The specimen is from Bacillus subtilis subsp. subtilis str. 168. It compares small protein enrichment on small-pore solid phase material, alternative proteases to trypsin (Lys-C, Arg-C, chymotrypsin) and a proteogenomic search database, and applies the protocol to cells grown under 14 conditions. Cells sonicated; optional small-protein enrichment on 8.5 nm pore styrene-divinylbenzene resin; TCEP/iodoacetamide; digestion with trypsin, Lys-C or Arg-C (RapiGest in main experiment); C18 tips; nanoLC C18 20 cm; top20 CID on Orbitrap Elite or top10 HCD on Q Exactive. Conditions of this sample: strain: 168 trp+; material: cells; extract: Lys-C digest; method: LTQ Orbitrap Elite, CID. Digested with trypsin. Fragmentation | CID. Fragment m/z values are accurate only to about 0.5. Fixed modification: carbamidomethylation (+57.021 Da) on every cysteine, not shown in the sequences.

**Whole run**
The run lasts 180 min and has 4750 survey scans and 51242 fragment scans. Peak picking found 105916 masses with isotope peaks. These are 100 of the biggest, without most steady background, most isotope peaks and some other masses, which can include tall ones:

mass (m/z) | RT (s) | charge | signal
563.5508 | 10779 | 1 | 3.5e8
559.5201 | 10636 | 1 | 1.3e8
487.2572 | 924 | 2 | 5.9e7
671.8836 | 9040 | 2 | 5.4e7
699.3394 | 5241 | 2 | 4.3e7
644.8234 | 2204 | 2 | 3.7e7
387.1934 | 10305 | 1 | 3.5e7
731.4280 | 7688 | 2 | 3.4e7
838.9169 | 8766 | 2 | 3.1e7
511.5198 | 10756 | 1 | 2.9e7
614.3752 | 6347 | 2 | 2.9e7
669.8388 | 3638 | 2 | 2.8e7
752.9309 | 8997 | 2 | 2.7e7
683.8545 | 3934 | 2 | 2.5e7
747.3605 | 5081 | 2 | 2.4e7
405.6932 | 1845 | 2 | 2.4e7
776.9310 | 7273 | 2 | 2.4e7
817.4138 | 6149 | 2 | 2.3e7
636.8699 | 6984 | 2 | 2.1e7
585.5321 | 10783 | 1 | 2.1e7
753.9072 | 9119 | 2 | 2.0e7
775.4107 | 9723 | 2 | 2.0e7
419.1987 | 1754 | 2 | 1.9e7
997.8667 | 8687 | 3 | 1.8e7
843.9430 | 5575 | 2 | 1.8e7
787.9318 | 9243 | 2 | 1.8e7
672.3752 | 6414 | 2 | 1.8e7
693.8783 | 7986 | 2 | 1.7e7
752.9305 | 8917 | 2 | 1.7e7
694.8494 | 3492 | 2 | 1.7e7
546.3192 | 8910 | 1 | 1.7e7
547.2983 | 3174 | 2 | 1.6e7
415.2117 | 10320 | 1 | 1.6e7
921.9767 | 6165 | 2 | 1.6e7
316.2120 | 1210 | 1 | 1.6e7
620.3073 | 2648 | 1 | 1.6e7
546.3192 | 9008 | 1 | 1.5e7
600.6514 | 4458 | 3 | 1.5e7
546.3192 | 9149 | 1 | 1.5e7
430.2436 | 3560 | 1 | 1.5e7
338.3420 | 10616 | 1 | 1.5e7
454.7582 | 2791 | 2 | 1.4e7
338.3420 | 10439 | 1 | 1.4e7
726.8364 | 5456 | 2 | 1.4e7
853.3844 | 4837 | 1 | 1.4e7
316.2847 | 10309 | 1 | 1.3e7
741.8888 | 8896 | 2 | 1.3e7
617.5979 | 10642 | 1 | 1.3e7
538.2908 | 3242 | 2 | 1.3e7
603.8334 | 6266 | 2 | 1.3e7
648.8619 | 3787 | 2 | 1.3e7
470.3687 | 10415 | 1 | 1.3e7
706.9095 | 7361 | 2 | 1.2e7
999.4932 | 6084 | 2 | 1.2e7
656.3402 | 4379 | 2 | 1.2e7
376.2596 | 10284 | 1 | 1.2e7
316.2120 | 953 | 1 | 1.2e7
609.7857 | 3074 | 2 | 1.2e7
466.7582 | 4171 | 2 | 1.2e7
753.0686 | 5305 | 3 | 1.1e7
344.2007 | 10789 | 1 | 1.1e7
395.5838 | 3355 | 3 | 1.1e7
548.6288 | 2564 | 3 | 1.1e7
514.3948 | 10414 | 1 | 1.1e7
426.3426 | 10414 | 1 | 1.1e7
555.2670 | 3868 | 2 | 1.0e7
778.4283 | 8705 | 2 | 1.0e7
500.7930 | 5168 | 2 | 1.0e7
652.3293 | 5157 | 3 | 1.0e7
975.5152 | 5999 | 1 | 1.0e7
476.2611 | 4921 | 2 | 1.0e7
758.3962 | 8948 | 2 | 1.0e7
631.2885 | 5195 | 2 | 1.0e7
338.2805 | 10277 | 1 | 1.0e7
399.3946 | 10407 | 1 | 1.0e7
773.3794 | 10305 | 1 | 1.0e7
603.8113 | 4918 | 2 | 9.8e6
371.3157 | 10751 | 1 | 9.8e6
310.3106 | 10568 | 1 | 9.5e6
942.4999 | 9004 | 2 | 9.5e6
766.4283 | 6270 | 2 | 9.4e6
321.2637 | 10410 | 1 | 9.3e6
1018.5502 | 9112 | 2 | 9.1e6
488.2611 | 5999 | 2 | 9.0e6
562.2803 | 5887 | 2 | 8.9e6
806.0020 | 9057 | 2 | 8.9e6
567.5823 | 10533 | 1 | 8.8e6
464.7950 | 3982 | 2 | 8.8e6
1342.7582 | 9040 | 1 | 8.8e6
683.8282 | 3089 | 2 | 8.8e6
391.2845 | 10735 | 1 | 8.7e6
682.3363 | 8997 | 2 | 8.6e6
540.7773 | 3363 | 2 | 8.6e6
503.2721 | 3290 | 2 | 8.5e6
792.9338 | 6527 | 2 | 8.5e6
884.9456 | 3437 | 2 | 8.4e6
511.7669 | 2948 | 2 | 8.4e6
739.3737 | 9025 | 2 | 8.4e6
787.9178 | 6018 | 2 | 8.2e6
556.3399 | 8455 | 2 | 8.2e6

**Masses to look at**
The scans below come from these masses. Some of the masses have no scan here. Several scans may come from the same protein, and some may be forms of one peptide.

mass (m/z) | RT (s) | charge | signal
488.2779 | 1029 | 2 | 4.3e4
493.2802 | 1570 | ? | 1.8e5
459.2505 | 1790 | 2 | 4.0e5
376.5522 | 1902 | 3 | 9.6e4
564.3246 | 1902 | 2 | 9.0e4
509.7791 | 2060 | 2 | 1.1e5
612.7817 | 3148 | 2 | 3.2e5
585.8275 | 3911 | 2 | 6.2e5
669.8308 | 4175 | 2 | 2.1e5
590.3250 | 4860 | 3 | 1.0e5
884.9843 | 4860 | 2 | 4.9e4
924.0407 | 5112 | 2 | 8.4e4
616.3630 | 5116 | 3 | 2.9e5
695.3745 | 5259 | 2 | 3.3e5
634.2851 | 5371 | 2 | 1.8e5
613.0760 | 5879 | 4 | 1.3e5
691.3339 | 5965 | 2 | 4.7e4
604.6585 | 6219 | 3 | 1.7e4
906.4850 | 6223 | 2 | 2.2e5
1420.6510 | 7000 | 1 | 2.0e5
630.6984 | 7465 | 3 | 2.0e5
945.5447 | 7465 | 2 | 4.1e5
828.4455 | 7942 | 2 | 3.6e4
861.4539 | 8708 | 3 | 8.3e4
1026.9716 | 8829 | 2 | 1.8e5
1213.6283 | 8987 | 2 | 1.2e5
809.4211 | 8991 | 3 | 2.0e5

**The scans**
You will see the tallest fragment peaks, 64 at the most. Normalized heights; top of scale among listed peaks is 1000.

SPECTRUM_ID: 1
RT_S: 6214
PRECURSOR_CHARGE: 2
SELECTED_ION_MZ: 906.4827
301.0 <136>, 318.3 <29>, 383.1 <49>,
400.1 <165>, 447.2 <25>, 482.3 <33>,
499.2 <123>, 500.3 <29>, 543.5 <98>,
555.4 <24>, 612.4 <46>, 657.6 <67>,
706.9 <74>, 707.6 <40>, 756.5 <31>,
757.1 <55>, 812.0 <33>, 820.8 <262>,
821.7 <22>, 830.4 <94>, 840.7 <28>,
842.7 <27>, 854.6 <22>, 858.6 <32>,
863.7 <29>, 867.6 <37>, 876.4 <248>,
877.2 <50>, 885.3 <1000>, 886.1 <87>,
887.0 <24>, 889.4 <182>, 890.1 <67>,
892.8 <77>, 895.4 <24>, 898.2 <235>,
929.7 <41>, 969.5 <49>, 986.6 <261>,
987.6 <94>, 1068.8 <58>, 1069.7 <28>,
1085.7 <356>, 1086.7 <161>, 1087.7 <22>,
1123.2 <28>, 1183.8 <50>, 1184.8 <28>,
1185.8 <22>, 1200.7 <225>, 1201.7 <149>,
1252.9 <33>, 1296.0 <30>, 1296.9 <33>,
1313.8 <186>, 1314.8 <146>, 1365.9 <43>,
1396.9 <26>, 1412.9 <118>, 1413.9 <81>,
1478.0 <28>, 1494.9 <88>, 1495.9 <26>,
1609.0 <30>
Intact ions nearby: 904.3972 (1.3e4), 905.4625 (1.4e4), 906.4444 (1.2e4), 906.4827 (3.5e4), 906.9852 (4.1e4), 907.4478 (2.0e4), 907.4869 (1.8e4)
Call: [Carbamyl]-EGAVVIDVGVNRLENGK (90%)
Peak annotations: y3 = 318.3, b4 = 400.1, y4 = 447.2, b5-NH3 = 482.3, b5 = 499.2, b5 M+1 = 500.3, y10^2 = 543.5, b6 = 612.4, y12^2 = 657.6, y13^2 = 706.9, y14^2 = 756.5, y16^2 = 820.8, y7 = 830.4, y8 = 929.7, y9-NH3 = 969.5, y9 = 986.6, y9 M+1 = 987.6, y10 = 1085.7, y10 M+1 = 1086.7, y11 = 1200.7, y11 M+1 = 1201.7, b12 = 1252.9, y12 = 1313.8, y12 M+1 = 1314.8, b13 = 1365.9, y13 = 1412.9, y13 M+1 = 1413.9, b14-NH3 = 1478.0, b14 or y14-NH3 = 1494.9, b15 = 1609.0

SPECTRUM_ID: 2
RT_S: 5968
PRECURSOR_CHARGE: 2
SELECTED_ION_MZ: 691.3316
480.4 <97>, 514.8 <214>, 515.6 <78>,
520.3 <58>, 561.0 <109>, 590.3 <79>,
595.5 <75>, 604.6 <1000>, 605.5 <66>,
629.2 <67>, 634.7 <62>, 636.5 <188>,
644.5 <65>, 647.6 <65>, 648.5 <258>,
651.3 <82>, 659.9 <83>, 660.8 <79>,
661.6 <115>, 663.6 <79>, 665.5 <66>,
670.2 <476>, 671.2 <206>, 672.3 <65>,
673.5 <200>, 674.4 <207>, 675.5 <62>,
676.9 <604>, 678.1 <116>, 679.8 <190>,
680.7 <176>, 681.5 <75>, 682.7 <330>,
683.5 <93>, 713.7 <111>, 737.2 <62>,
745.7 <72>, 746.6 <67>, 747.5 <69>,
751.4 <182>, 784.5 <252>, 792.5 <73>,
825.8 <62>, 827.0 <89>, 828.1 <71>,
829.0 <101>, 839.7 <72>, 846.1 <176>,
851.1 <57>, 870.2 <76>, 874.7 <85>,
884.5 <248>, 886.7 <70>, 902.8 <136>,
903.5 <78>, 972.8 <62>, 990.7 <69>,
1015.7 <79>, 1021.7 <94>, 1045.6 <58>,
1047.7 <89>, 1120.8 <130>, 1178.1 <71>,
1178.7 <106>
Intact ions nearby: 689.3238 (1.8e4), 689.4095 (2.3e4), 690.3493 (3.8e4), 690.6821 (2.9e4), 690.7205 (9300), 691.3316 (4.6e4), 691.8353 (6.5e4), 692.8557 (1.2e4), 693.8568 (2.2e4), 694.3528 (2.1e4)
Call: [Carbamyl]-MCGPTGVGVLYGK (90%)
Peak annotations: y4 = 480.4, b5 = 590.3, y12^2 = 604.6, y6 = 636.5, b6 = 647.6, parent-H2O^2 = 682.7, y8 = 792.5, b9-H2O = 884.5, y10-H2O = 972.8, y10 = 990.7, b10 = 1015.7, y11 = 1047.7, b11 = 1178.7

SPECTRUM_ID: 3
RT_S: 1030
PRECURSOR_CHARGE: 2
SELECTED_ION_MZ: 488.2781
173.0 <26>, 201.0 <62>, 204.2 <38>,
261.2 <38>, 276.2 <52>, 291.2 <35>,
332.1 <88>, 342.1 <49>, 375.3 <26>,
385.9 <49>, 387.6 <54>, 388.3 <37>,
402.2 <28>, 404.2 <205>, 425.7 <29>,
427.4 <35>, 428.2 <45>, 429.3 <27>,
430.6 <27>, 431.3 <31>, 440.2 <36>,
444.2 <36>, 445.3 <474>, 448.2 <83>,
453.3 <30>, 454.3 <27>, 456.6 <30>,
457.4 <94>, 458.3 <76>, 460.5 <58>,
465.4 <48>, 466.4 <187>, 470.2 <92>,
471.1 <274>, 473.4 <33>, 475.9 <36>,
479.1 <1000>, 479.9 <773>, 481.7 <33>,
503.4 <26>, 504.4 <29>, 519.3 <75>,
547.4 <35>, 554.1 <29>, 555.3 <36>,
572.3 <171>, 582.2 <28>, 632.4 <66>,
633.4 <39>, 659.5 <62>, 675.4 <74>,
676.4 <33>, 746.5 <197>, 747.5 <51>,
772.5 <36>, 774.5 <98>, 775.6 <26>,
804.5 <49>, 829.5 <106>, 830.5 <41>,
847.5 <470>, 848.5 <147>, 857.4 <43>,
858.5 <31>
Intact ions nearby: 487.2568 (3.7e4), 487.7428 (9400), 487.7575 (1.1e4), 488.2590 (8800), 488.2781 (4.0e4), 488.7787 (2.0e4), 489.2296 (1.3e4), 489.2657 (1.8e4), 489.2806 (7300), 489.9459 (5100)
Call: KTNIDLSGK (99%)
Peak annotations: y2 = 204.2, y3 = 291.2, y4 = 404.2, b4-NH3 = 440.2, b4 = 457.4, parent-H2O^2 = 479.1, y5 = 519.3, b5-NH3 = 555.3, b5 = 572.3, y6 = 632.4, y7 = 746.5, y7 M+1 = 747.5, b7 = 772.5, b8 = 829.5, y8 = 847.5, y8 M+1 = 848.5

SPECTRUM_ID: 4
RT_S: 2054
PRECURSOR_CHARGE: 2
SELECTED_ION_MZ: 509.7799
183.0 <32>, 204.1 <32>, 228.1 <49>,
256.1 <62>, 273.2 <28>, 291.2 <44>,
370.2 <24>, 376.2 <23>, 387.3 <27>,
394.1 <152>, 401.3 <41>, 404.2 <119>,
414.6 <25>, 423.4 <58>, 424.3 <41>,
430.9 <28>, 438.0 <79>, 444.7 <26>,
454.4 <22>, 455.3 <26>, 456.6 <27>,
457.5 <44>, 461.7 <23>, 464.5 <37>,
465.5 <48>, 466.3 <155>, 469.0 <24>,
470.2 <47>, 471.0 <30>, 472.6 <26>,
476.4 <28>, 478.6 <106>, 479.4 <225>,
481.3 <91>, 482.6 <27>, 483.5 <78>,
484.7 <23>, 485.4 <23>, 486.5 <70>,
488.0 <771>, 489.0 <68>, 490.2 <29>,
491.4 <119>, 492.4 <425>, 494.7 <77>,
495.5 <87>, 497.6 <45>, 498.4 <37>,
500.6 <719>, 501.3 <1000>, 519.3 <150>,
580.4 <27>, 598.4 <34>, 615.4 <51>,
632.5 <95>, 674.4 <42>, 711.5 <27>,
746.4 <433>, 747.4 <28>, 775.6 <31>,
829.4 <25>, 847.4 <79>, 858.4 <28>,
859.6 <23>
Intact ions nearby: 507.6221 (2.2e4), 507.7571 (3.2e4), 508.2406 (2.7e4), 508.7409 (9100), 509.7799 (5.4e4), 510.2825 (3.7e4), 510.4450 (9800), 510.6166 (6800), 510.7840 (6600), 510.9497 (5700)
Compared with scan 3, this peptide measures about 43.00 Da heavier. The peaks in common include scan 3's y2, y3, y4, y5, y6, y7 and y8.
Call: [Carbamyl]-KTNIDLSGK (55%); alternatively K[Carbamyl]TNIDLSGK (35%)
The site of the modification is ambiguous.
Peak annotations (first sequence): y2 = 204.1, b2-NH3 = 256.1, y3 = 291.2, b3-NH3 = 370.2, y4 = 404.2, parent-H2O^2 = 500.6, y5 = 519.3, y6 = 632.5, y7 = 746.4, y7 M+1 = 747.4, y8-H2O = 829.4, y8 = 847.4

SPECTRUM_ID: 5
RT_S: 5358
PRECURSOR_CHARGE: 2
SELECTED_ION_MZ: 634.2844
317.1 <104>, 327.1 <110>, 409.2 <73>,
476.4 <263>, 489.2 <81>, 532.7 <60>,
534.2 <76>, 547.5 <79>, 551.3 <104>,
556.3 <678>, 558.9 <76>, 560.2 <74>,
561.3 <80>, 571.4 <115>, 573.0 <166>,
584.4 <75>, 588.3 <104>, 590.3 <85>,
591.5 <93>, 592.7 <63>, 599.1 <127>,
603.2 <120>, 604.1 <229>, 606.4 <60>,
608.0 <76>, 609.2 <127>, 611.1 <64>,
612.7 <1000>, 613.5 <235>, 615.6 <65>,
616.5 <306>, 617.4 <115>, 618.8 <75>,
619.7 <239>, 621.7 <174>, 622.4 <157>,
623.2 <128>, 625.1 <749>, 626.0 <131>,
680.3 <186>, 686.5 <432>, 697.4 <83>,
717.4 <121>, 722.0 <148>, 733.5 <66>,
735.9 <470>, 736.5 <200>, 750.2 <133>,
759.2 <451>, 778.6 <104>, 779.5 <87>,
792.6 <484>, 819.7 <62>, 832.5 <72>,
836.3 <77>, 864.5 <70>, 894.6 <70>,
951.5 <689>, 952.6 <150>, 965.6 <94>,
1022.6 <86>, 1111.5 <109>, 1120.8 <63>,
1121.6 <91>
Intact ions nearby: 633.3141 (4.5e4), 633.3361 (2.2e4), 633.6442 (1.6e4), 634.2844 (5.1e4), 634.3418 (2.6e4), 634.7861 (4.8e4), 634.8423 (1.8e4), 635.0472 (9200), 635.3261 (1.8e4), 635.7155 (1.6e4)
Call: [Carbamyl]-LCGDVEFEGAK (80%)
Peak annotations: b2 = 317.1, y9^2 = 476.4, b4 = 489.2, y5-NH3 = 534.2, y5 = 551.3, y10^2 = 556.3, b5 = 588.3, parent-H2O^2 = 625.1, y6 = 680.3, b6 = 717.4, a7 = 836.3, b7 = 864.5, y8 = 894.6, y9 = 951.5, y9 M+1 = 952.6, y10 = 1111.5, b10 = 1121.6

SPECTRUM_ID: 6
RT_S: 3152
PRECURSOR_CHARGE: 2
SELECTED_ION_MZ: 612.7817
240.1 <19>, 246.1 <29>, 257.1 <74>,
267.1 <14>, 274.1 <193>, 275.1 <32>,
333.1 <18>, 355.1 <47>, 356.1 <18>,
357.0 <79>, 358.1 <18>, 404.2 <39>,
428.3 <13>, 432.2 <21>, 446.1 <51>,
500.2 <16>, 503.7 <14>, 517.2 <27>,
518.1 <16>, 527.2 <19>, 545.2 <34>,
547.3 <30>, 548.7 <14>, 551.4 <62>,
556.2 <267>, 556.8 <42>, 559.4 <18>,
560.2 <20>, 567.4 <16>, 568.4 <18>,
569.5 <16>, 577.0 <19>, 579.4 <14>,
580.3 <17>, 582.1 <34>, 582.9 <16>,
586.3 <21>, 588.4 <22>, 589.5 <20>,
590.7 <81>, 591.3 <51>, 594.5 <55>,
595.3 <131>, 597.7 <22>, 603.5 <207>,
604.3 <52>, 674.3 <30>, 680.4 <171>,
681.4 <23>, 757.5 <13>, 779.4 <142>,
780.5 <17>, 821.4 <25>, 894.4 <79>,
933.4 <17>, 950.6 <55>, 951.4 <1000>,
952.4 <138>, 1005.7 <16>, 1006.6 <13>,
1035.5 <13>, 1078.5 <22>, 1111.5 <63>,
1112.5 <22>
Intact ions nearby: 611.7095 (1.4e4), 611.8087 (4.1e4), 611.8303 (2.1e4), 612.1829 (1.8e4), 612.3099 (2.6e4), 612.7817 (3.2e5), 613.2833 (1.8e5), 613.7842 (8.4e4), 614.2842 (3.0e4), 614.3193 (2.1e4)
Call: LCGDVEFEGAK (99%)
Peak annotations: a2 = 246.1, b2 = 274.1, y4 = 404.2, b4 = 446.1, a5 = 517.2, b5 = 545.2, y5 = 551.4, y10^2 = 556.2, parent-H2O^2 = 603.5, b6 = 674.3, y6 = 680.4, y6 M+1 = 681.4, y7 = 779.4, y7 M+1 = 780.5, b7 = 821.4, y8 = 894.4, y9 = 951.4, y9 M+1 = 952.4, b10 = 1078.5, y10 = 1111.5, y10 M+1 = 1112.5

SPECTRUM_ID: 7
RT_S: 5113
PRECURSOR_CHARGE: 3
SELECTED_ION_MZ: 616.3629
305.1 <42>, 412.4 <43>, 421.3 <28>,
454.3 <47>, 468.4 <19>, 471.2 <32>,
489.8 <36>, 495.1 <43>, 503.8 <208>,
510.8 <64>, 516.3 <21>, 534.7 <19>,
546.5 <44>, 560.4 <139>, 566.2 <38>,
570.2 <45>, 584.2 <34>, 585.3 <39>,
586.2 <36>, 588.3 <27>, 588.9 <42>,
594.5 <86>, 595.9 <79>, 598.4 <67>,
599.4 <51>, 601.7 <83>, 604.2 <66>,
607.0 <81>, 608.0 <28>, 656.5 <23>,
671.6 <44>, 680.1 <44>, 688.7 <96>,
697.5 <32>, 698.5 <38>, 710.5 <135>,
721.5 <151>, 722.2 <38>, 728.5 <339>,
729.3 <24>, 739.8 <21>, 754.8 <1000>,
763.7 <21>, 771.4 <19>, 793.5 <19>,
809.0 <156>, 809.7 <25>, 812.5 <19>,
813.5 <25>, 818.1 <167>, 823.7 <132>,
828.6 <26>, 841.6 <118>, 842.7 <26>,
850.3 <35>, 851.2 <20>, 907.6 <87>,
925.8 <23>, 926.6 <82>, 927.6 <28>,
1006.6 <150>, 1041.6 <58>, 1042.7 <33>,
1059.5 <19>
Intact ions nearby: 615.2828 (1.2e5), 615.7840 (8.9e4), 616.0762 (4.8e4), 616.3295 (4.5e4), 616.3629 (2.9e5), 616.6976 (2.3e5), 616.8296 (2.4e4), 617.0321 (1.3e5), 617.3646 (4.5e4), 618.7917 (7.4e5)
Call: IVAVSHVSNVLGTVNPIK (99%)
Peak annotations: b10^2 = 503.8, b11^2 = 560.4, b12^2 = 588.9, y7-H2O = 710.5, y7 = 728.5, y7 M+1 = 729.3, b8 = 793.5, y16-H2O^2 = 809.0, y16^2 = 818.1, y8 = 841.6, y8 M+1 = 842.7, b9 = 907.6, b10 = 1006.6

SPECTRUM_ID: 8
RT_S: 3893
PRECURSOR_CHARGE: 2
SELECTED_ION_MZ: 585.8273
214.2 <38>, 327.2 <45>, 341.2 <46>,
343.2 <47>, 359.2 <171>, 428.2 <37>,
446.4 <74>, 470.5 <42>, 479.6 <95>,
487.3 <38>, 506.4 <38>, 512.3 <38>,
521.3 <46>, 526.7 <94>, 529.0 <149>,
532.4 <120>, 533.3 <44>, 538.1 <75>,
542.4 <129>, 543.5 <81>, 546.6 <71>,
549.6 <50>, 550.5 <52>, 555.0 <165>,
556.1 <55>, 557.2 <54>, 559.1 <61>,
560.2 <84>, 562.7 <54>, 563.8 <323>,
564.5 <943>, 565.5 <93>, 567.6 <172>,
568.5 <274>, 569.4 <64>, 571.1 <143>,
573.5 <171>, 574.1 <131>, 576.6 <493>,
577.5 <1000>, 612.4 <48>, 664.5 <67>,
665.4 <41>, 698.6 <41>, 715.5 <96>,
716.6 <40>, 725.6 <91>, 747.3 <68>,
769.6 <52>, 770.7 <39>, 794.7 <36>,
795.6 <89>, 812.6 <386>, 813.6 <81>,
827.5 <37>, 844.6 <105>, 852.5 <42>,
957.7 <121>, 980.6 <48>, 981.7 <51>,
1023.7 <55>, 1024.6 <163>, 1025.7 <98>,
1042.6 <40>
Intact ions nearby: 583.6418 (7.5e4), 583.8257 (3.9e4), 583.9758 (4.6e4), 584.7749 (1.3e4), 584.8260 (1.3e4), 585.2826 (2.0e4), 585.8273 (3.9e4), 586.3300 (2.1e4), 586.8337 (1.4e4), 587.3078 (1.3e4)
Call: [Carbamyl]-AVIERISPDK (85%)
Peak annotations: b2 = 214.2, b3 = 327.2, y3 = 359.2, y4 = 446.4, y8^2 = 479.6, y9^2 = 529.0, y5-NH3 = 542.4, parent-H2O^2 = 576.6, b5 = 612.4, y6 = 715.5, y6 M+1 = 716.6, b6 = 725.6, b7-NH3 = 795.6, b7 = 812.6, b7 M+1 = 813.6, y7-NH3 = 827.5, y7 = 844.6, y8 = 957.7, b9 = 1024.6, b9 M+1 = 1025.7

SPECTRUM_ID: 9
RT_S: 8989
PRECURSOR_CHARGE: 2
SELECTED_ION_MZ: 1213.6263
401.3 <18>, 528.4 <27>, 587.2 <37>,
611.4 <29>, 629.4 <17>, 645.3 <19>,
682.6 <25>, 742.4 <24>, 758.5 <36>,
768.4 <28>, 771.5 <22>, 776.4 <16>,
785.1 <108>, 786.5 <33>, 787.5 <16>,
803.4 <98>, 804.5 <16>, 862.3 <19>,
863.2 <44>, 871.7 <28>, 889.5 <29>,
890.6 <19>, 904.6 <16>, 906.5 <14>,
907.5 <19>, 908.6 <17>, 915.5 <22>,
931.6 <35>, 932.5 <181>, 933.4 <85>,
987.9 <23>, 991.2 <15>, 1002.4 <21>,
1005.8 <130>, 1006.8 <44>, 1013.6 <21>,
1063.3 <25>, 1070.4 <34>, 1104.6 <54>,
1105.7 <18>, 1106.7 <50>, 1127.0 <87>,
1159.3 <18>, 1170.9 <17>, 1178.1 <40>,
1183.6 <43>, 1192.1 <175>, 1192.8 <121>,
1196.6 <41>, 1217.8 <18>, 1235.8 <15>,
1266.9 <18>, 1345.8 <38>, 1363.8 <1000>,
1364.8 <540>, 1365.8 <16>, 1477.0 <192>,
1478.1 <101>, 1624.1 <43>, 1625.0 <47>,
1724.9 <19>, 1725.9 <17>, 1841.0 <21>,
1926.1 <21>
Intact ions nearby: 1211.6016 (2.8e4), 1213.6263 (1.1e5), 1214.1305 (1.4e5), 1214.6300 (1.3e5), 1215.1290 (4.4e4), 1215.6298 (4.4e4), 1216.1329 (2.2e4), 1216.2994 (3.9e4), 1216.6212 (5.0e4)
Call: [Carbamyl]-MLLGEDTFLPCTPHGIVELLK (90%)
Peak annotations: b5 = 587.2, y12^2 = 682.6, y7 = 771.5, b7-NH3 = 786.5, b7-NH3 M+1 = 787.5, b7 = 803.4, b7 M+1 = 804.5, y15^2 = 863.2, b8-H2O = 932.5, b8-H2O M+1 = 933.4, y9-H2O = 987.9, y9 = 1005.8, y9 M+1 = 1006.8, y18^2 = 1013.6, y19^2 = 1070.4, y10 = 1106.7, y20^2 = 1127.0, y12-H2O = 1345.8, y12 = 1363.8, y12 M+1 = 1364.8, y13 = 1477.0, y13 M+1 = 1478.1, y14 = 1624.1, y14 M+1 = 1625.0

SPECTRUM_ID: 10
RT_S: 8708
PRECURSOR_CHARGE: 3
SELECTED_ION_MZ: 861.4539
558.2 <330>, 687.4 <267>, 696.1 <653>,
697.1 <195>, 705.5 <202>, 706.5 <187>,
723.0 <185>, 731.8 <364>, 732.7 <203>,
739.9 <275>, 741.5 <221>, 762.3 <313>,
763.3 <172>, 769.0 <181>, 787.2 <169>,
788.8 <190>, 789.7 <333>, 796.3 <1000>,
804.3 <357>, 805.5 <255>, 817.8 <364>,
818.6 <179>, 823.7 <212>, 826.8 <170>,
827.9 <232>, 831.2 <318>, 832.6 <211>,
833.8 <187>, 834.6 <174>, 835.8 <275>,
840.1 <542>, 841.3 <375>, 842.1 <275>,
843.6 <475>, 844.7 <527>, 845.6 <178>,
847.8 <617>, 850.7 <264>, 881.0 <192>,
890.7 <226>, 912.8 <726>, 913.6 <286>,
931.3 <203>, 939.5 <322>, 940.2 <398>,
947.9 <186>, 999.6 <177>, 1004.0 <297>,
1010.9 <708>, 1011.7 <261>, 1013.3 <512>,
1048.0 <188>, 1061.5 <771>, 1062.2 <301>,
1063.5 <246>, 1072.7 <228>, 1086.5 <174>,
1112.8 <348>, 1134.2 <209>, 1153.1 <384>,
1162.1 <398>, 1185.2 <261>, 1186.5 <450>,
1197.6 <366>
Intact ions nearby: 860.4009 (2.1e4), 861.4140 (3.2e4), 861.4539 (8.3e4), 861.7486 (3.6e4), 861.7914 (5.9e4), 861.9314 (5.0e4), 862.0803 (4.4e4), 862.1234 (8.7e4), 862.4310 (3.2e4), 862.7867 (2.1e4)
Call: no confident match

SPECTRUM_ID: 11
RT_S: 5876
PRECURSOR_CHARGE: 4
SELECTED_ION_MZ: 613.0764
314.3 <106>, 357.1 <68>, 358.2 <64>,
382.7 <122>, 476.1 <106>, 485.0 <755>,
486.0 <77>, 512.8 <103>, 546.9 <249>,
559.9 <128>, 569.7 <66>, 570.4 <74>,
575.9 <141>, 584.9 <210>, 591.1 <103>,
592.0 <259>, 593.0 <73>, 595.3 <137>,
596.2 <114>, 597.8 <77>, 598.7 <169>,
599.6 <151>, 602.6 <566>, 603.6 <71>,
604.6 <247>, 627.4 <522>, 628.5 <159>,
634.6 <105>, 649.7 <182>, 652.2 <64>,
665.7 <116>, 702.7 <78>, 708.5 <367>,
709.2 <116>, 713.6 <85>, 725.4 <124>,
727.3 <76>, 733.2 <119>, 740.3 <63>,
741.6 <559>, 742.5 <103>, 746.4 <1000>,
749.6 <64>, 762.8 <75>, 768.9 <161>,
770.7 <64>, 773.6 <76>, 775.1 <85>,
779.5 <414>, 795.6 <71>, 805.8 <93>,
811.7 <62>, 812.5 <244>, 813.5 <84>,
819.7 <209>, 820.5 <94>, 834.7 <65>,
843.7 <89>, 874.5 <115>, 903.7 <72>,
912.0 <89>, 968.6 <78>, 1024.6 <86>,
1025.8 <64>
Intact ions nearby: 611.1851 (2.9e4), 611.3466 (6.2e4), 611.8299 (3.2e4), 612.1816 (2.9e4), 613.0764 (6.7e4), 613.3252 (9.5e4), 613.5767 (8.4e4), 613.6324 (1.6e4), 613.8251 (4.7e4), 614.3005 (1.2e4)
Against scan 8, this peptide measures about 1278.64 Da heavier. Shared peaks include that scan's b6, b7 and b9.
Call: [Carbamyl]-AVIERISPDKDVDGFHPLNVGK (80%)
Peak annotations: y6^2 = 314.3, y9^2 = 485.0, b9^2 = 512.8, y15^3 = 546.9, y16^3 = 575.9, y11^2 = 592.0, b5-NH3 = 595.3, y6 = 627.4, y6 M+1 = 628.5, b11^2 = 634.6, y12^2 = 649.7, y18^3 = 665.7, y19^3 or b6-NH3 = 708.5, y13^2 = 713.6, b6 = 725.4, b13^2 = 741.6, y20^3 or y7-H2O = 746.4, y21^3 = 779.5, b7-NH3 = 795.6, b7 = 812.5, b7 M+1 = 813.5, y15^2 = 819.7, b15^2 = 843.7, b16^2 = 912.0, y9 = 968.6, b9 = 1024.6, b9 M+1 = 1025.8

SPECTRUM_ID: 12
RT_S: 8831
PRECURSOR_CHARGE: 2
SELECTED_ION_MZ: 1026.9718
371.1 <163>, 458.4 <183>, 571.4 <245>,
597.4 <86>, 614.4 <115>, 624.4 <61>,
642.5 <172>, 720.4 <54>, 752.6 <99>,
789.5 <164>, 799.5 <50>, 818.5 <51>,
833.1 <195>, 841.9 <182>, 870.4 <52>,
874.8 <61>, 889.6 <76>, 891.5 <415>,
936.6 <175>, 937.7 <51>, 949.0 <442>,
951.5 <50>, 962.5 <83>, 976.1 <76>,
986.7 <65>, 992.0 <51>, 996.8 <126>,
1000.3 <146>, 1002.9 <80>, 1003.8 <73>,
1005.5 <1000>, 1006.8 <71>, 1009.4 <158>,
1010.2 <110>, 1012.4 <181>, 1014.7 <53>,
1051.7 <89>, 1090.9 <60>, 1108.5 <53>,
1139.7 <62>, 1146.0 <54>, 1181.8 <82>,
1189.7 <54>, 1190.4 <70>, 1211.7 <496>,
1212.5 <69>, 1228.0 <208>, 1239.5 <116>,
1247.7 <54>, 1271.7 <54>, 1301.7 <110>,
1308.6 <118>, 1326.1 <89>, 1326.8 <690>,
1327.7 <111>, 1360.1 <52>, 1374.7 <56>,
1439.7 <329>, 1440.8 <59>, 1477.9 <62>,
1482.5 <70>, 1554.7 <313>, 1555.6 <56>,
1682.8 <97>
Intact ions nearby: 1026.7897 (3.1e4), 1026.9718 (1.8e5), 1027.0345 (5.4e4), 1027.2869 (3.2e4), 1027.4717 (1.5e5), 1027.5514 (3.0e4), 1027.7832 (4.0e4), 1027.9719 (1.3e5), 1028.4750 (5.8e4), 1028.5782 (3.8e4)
Call: [Carbamyl]-IDVQDLDCDFFALSSHK (75%)
Peak annotations: y3 or b3 = 371.1, y4 = 458.4, y5 = 571.4, b5-NH3 = 597.4, b5 = 614.4, y6-H2O = 624.4, y6 = 642.5, y12^2 = 720.4, y7 = 789.5, y14-H2O^2 = 833.1, y14^2 = 841.9, y15^2 = 891.5, y8 = 936.6, y8 M+1 = 937.7, y16^2 = 949.0, y9 = 1051.7, y10 = 1211.7, y10 M+1 = 1212.5, b10-NH3 = 1247.7, y11-H2O = 1308.6, y11 = 1326.8, y11 M+1 = 1327.7, y12 = 1439.7, y12 M+1 = 1440.8, y13 = 1554.7, y13 M+1 = 1555.6, y14 or b14 = 1682.8

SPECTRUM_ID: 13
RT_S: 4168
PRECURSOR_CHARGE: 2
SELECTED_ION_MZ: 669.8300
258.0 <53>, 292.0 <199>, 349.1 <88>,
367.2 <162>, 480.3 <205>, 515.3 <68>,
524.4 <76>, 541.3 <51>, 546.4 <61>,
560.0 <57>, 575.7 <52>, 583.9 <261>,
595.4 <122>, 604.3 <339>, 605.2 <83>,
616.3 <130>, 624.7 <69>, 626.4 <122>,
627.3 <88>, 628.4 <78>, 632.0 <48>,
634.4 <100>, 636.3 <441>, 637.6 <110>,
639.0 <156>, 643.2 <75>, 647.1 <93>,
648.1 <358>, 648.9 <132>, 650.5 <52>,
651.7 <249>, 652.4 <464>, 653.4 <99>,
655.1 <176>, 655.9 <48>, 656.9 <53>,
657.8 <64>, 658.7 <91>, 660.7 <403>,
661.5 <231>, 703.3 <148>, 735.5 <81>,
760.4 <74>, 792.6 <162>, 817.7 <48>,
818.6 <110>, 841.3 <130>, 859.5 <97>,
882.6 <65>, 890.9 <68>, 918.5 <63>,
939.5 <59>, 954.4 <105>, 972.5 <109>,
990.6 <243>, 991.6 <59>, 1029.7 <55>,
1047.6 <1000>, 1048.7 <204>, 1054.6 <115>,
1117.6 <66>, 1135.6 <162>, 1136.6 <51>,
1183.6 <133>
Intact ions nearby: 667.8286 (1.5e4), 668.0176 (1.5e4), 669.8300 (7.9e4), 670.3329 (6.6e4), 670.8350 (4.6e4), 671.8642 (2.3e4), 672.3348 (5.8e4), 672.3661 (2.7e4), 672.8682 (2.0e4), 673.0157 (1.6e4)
Relative to scan 2, this peptide measures about 43.00 Da lighter. Recurring here: that scan's y4, y6, y8, y10 and y11. Moved by the same mass: that scan's b10 to 972.5, b11 to 1135.6.
Call: MCGPTGVGVLYGK (99%)
Peak annotations: b2 = 292.0, b3 = 349.1, y3 = 367.2, y4 = 480.3, y11^2 = 524.4, b6 or y12^2 = 604.3, y6 = 636.3, parent-H2O^2 = 660.7, b7 = 703.3, y7 = 735.5, b8 = 760.4, y8 = 792.6, b9-H2O = 841.3, b9 = 859.5, b10-H2O = 954.4, b10 = 972.5, y10 = 990.6, y10 M+1 = 991.6, y11-H2O = 1029.7, y11 = 1047.6, y11 M+1 = 1048.7, b11-H2O = 1117.6, b11 = 1135.6, b11 M+1 = 1136.6

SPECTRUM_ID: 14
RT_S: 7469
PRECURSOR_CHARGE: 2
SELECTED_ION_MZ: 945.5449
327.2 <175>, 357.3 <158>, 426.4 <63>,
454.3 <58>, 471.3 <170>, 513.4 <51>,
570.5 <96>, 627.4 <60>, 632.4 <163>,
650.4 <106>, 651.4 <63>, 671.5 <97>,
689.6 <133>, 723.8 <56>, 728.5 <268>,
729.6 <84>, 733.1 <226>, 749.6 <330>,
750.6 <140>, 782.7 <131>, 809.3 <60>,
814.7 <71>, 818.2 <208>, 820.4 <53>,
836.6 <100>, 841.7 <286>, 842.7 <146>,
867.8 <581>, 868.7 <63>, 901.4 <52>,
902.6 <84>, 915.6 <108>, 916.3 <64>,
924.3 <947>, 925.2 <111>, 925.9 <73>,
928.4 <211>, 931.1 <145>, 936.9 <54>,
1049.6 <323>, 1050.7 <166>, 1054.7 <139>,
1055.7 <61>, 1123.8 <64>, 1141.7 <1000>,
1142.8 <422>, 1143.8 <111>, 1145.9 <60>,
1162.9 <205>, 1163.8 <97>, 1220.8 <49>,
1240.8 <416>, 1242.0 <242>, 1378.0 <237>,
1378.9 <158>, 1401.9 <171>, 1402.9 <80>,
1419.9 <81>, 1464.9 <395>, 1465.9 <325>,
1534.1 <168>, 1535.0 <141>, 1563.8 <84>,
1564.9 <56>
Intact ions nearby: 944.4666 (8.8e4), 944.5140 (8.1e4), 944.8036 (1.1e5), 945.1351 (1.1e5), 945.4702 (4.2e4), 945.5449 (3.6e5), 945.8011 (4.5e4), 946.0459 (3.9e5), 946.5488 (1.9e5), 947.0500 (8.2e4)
Relative to scan 7, the neutral mass is about 43.01 Da heavier. Shared peaks include that scan's y7, y8 and y16^2. Moved by the same mass: scan 7's b8 to 836.6, b10 to 1049.6.
Call: [Carbamyl]-IVAVSHVSNVLGTVNPIK (85%)
Peak annotations: b3 = 327.2, y3 = 357.3, b4 = 426.4, y4-NH3 = 454.3, y4 = 471.3, b5 = 513.4, y5 = 570.5, b6-H2O = 632.4, b6 = 650.4, y6 = 671.5, y13^2 = 689.6, y7 = 728.5, y7 M+1 = 729.6, y14^2 = 733.1, b7 = 749.6, b7 M+1 = 750.6, y15^2 = 782.7, y16-H2O^2 = 809.3, y16^2 = 818.2, b8 = 836.6, y8 = 841.7, y8 M+1 = 842.7, y17^2 = 867.8, parent-H2O^2 = 936.9, b10 = 1049.6, b10 M+1 = 1050.7, y10 = 1054.7, y10 M+1 = 1055.7, y11-H2O = 1123.8, y11 = 1141.7, y11 M+1 = 1142.8, b11-NH3 = 1145.9, b11 = 1162.9, b11 M+1 = 1163.8, y12 = 1240.8, y12 M+1 = 1242.0, y13 = 1378.0, y13 M+1 = 1378.9, b14-H2O = 1401.9, b14 = 1419.9, y14 = 1464.9, y14 M+1 = 1465.9, b15 = 1534.1, b15 M+1 = 1535.0, y15 = 1563.8, y15 M+1 = 1564.9

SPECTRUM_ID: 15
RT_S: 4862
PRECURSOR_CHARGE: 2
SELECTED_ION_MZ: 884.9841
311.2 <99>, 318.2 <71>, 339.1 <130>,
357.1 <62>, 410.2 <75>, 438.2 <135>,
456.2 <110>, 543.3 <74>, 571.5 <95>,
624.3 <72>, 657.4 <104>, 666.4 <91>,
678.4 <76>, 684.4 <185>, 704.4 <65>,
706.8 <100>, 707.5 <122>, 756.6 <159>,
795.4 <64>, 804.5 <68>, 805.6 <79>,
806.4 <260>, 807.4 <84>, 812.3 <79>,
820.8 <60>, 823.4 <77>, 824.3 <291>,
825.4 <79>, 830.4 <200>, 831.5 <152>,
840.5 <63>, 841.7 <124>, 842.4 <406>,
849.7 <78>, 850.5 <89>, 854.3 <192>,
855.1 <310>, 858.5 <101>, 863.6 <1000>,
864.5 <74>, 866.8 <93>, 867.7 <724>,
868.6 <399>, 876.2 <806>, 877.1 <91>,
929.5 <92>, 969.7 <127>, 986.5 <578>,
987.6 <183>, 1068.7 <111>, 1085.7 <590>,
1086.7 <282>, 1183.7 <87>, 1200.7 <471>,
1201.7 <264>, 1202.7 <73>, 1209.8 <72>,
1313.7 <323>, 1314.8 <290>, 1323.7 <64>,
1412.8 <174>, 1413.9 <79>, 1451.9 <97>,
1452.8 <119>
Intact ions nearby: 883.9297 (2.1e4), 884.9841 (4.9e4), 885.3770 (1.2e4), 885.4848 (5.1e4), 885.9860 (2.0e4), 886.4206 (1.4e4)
Compared with scan 1, the neutral mass is about 43.00 Da lighter. Shared peaks include that scan's y8, y9, y10, y11, y12, y12^2, y13 and y14^2. Shifted by that mass: scan 1's b4 to 357.1, b5 to 456.2, b12 to 1209.8.
Call: EGAVVIDVGVNRLENGK (99%)
Peak annotations: y3 = 318.2, b4-H2O = 339.1, b4 = 357.1, b5-H2O = 438.2, b5 = 456.2, y12^2 = 657.4, b7-H2O = 666.4, b7 = 684.4, y14^2 = 756.6, y7 = 830.4, b9 = 840.5, parent-H2O^2 = 876.2, y8 = 929.5, y9 = 986.5, y9 M+1 = 987.6, y10-NH3 = 1068.7, y10 = 1085.7, y10 M+1 = 1086.7, y11 = 1200.7, y11 M+1 = 1201.7, b12 = 1209.8, y12 = 1313.7, y12 M+1 = 1314.8, y13 = 1412.8, y13 M+1 = 1413.9, b14 = 1451.9

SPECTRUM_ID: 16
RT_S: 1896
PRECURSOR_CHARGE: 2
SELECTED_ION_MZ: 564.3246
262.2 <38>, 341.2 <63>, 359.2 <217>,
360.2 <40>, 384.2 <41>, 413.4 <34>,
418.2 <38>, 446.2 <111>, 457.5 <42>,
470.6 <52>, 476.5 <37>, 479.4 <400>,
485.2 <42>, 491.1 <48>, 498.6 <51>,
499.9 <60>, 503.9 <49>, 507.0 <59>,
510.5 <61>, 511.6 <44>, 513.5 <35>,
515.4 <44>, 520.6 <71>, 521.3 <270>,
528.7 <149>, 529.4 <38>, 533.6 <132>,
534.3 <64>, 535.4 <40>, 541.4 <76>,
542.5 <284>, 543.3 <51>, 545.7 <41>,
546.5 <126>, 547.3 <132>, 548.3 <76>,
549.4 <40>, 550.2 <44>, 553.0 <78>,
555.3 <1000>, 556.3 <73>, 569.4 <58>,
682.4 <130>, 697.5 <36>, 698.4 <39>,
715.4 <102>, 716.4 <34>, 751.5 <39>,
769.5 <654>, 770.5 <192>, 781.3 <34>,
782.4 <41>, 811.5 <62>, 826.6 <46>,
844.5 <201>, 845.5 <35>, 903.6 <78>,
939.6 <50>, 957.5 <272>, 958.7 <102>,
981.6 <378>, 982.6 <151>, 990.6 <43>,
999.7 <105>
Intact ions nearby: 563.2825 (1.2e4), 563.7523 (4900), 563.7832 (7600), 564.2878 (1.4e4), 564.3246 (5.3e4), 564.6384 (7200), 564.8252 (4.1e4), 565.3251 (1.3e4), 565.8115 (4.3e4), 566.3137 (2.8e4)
Compared with scan 8, this peptide measures about 43.01 Da lighter. The peaks in common include that scan's y3, y4, y6, y7, y8, y8^2 and y9^2. Shifted by that mass: scan 8's b5 to 569.4, b6 to 682.4, b7 to 769.5, b9 to 981.6.
Call: AVIERISPDK (99%)
Peak annotations: y2 = 262.2, y3-H2O = 341.2, y3 = 359.2, y3 M+1 = 360.2, y4 = 446.2, y8^2 = 479.4, y9^2 = 528.7, parent-H2O^2 = 555.3, b5 = 569.4, b6 = 682.4, y6-NH3 = 698.4, y6 = 715.4, y6 M+1 = 716.4, b7-H2O = 751.5, b7 = 769.5, b7 M+1 = 770.5, y7 = 844.5, y7 M+1 = 845.5, y8 = 957.5, y8 M+1 = 958.7, b9 = 981.6, b9 M+1 = 982.6

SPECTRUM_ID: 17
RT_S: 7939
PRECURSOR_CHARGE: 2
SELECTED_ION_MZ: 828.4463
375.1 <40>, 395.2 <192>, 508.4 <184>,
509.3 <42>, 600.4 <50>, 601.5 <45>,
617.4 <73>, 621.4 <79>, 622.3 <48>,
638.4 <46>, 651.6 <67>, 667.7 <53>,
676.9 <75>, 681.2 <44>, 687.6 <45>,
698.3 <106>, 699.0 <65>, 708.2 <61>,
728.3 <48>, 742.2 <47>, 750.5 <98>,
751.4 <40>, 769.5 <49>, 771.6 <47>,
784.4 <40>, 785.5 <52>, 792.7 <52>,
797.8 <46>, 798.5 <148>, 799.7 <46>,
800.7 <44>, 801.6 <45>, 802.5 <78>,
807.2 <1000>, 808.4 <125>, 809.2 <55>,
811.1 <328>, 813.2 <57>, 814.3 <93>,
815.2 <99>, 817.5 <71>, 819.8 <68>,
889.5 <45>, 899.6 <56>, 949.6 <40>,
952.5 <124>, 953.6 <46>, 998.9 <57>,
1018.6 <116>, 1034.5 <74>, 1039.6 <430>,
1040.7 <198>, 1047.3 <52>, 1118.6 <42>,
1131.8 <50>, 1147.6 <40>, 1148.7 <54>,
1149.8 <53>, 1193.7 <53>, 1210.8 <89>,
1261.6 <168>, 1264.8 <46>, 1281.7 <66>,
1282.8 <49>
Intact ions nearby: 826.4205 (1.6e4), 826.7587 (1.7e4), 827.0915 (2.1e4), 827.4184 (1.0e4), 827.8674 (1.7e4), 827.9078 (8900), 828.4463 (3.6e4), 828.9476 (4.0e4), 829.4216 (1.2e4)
Call: FINAK[Carbamyl]SMAEIIFTK (90%)
Peak annotations: b3 = 375.1, y3 = 395.2, y4 = 508.4, y4 M+1 = 509.3, b5-NH3 = 600.4, b5 = 617.4, y5 = 621.4, y12^2 = 698.3, y6 = 750.5, y6 M+1 = 751.4, b8-NH3 = 889.5, y8 = 952.5, y8 M+1 = 953.6, b9-NH3 = 1018.6, y9 = 1039.6, y9 M+1 = 1040.7, b10 = 1148.7, y10-NH3 = 1193.7, y10 = 1210.8, b11 = 1261.6, y11 = 1281.7, y11 M+1 = 1282.8

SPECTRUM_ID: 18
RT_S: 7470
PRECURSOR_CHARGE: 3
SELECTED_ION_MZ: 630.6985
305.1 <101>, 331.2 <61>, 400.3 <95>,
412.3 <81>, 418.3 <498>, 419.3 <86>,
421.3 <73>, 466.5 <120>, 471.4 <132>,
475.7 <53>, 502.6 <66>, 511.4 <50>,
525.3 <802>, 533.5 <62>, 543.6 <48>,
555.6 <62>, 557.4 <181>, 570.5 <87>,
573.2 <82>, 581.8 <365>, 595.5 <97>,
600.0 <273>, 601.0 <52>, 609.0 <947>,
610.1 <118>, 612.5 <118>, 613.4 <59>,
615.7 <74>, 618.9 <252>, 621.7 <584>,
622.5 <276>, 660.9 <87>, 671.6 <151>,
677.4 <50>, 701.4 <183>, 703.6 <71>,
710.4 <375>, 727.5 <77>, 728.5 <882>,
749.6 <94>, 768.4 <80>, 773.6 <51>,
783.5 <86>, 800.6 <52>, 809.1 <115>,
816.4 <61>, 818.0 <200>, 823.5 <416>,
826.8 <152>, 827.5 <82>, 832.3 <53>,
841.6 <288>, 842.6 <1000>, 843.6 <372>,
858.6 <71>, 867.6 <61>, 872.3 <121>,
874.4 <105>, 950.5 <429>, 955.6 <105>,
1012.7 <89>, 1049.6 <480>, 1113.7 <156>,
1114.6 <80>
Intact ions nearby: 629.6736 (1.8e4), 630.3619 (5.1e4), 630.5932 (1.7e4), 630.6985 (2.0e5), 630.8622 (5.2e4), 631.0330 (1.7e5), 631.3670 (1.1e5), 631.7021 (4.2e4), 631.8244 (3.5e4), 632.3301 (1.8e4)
Same neutral mass as scan 14, in a different charge state and at about the same time. The peaks in common include that scan's b10, y4, y5, y6, y7, y8, y16^2 and y17^2.
Call: [Carbamyl]-IVAVSHVSNVLGTVNPIK (85%)
Peak annotations: y8^2 = 421.3, y4 = 471.4, b9^2 = 475.7, b10^2 = 525.3, y5 = 570.5, b11^2 = 581.8, b13^2 = 660.9, y6 = 671.6, b14^2 = 710.4, y7 = 728.5, b7 = 749.6, y15-H2O^2 = 773.6, y16-H2O^2 = 809.1, y16^2 = 818.0, y8 = 841.6, y17-H2O^2 = 858.6, y17^2 = 867.6, b9 = 950.5, b10 = 1049.6

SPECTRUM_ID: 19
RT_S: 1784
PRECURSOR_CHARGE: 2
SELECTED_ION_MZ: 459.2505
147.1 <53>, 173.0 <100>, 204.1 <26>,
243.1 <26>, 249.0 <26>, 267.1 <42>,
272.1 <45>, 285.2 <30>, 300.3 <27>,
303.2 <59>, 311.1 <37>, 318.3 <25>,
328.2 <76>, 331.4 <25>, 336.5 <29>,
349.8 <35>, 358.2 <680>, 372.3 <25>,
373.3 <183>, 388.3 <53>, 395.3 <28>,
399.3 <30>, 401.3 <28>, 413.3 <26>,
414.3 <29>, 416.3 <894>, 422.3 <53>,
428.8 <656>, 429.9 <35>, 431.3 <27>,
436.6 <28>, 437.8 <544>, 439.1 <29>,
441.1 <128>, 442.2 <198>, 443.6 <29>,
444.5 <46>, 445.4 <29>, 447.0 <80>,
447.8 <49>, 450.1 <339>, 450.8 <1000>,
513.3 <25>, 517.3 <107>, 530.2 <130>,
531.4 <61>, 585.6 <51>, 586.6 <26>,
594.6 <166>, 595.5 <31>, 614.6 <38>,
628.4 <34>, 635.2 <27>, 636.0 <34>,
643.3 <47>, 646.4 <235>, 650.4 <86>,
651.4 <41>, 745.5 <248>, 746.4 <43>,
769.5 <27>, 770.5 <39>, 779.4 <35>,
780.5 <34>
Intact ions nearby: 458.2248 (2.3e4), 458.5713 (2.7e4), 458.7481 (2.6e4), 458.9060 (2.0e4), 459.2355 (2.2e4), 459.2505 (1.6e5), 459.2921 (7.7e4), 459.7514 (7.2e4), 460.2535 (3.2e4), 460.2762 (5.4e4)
Call: [Carbamyl]-EVEELKK (90%)
Peak annotations: y1 = 147.1, b1 = 173.0, b2 = 272.1, a3 or y6^2 = 373.3, y3 = 388.3, b3 = 401.3, parent-H2O^2 = 450.1, y4 = 517.3, b4 = 530.2, b4 M+1 = 531.4, y5-H2O = 628.4, b5 = 643.3, y5 = 646.4, y6 = 745.5, y6 M+1 = 746.4

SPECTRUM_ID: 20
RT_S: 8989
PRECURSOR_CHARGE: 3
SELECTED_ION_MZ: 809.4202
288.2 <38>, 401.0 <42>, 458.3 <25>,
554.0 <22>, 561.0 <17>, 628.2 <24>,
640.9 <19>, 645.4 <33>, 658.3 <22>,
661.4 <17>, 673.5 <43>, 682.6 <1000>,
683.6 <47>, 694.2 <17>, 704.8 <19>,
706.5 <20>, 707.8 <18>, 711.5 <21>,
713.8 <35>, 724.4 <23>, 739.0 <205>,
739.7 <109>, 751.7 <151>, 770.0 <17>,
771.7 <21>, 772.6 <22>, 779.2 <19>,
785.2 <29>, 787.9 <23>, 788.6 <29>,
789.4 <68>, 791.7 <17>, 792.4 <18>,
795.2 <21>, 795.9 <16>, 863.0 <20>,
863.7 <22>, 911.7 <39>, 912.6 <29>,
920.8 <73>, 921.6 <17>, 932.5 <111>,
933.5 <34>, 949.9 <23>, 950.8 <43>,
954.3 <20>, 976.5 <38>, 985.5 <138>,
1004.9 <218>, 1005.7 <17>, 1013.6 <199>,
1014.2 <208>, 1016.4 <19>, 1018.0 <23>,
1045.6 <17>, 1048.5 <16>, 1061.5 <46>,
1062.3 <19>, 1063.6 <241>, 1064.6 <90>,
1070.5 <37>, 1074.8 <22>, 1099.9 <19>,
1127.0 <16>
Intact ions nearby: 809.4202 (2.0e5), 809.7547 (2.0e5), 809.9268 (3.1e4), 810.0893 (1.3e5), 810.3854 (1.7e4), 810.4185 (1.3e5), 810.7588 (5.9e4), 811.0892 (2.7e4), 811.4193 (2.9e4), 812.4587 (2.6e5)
Call: [Carbamyl]-MLLGEDTFLPCTPHGIVELLK (85%)
Peak annotations: b2 = 288.2, b4 = 458.3, y10^2 = 554.0, y12^2 = 682.6, b12^2 = 711.5, y13^2 = 739.0, y20^3 = 751.7, b8-H2O = 932.5, b8-H2O M+1 = 933.5, y18-H2O^2 or y18-NH3^2 = 1004.9, y18^2 = 1013.6, b9 = 1063.6, b9 M+1 = 1064.6

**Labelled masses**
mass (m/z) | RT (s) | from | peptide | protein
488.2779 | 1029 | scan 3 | KTNIDLSGK | folD
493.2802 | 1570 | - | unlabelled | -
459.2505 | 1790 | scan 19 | [Carbamyl]-EVEELKK | folD
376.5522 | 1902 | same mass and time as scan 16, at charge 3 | AVIERISPDK | folD
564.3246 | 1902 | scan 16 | AVIERISPDK | folD
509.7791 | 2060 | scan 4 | [Carbamyl]-KTNIDLSGK (site uncertain) | folD
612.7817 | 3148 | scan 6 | LCGDVEFEGAK | folD
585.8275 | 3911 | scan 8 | [Carbamyl]-AVIERISPDK | folD
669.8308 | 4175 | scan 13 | MCGPTGVGVLYGK | sufS
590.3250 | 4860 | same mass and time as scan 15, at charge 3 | EGAVVIDVGVNRLENGK | folD
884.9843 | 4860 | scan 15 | EGAVVIDVGVNRLENGK | folD
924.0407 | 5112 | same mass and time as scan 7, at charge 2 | IVAVSHVSNVLGTVNPIK | sufS
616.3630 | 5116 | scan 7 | IVAVSHVSNVLGTVNPIK | sufS
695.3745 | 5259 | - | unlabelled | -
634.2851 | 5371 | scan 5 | [Carbamyl]-LCGDVEFEGAK (uncertain) | folD, if the peptide is right
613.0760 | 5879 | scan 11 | [Carbamyl]-AVIERISPDKDVDGFHPLNVGK (uncertain) | folD, if the peptide is right
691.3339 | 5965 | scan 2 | [Carbamyl]-MCGPTGVGVLYGK | sufS
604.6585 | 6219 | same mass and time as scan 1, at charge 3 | [Carbamyl]-EGAVVIDVGVNRLENGK | folD
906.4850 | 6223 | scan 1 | [Carbamyl]-EGAVVIDVGVNRLENGK | folD
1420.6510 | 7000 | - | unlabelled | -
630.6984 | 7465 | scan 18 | [Carbamyl]-IVAVSHVSNVLGTVNPIK | sufS
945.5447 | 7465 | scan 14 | [Carbamyl]-IVAVSHVSNVLGTVNPIK | sufS
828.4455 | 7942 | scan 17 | FINAK[Carbamyl]SMAEIIFTK | sufS
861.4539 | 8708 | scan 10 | unlabelled | -
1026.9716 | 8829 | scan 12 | [Carbamyl]-IDVQDLDCDFFALSSHK (uncertain) | sufS, if the peptide is right
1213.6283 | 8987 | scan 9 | [Carbamyl]-MLLGEDTFLPCTPHGIVELLK | folD
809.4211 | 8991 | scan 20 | [Carbamyl]-MLLGEDTFLPCTPHGIVELLK | folD

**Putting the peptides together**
- Scans 1, 3, 4, 6, 8, 9, 15, 16, 19 and 20: 6 peptides of Bifunctional protein FolD (folD, P54382). These scans cover residues 22-28, 108-117, 130-159 and 222-249 of its 283 residues. Scans 5 and 11 may belong here too.
- Scans 2, 7, 13, 14, 17 and 18: 3 peptides of Cysteine desulfurase SufS (sufS, O32164). These scans cover residues 77-90, 165-182 and 225-237 of its 406 residues. Scan 12 may belong here too.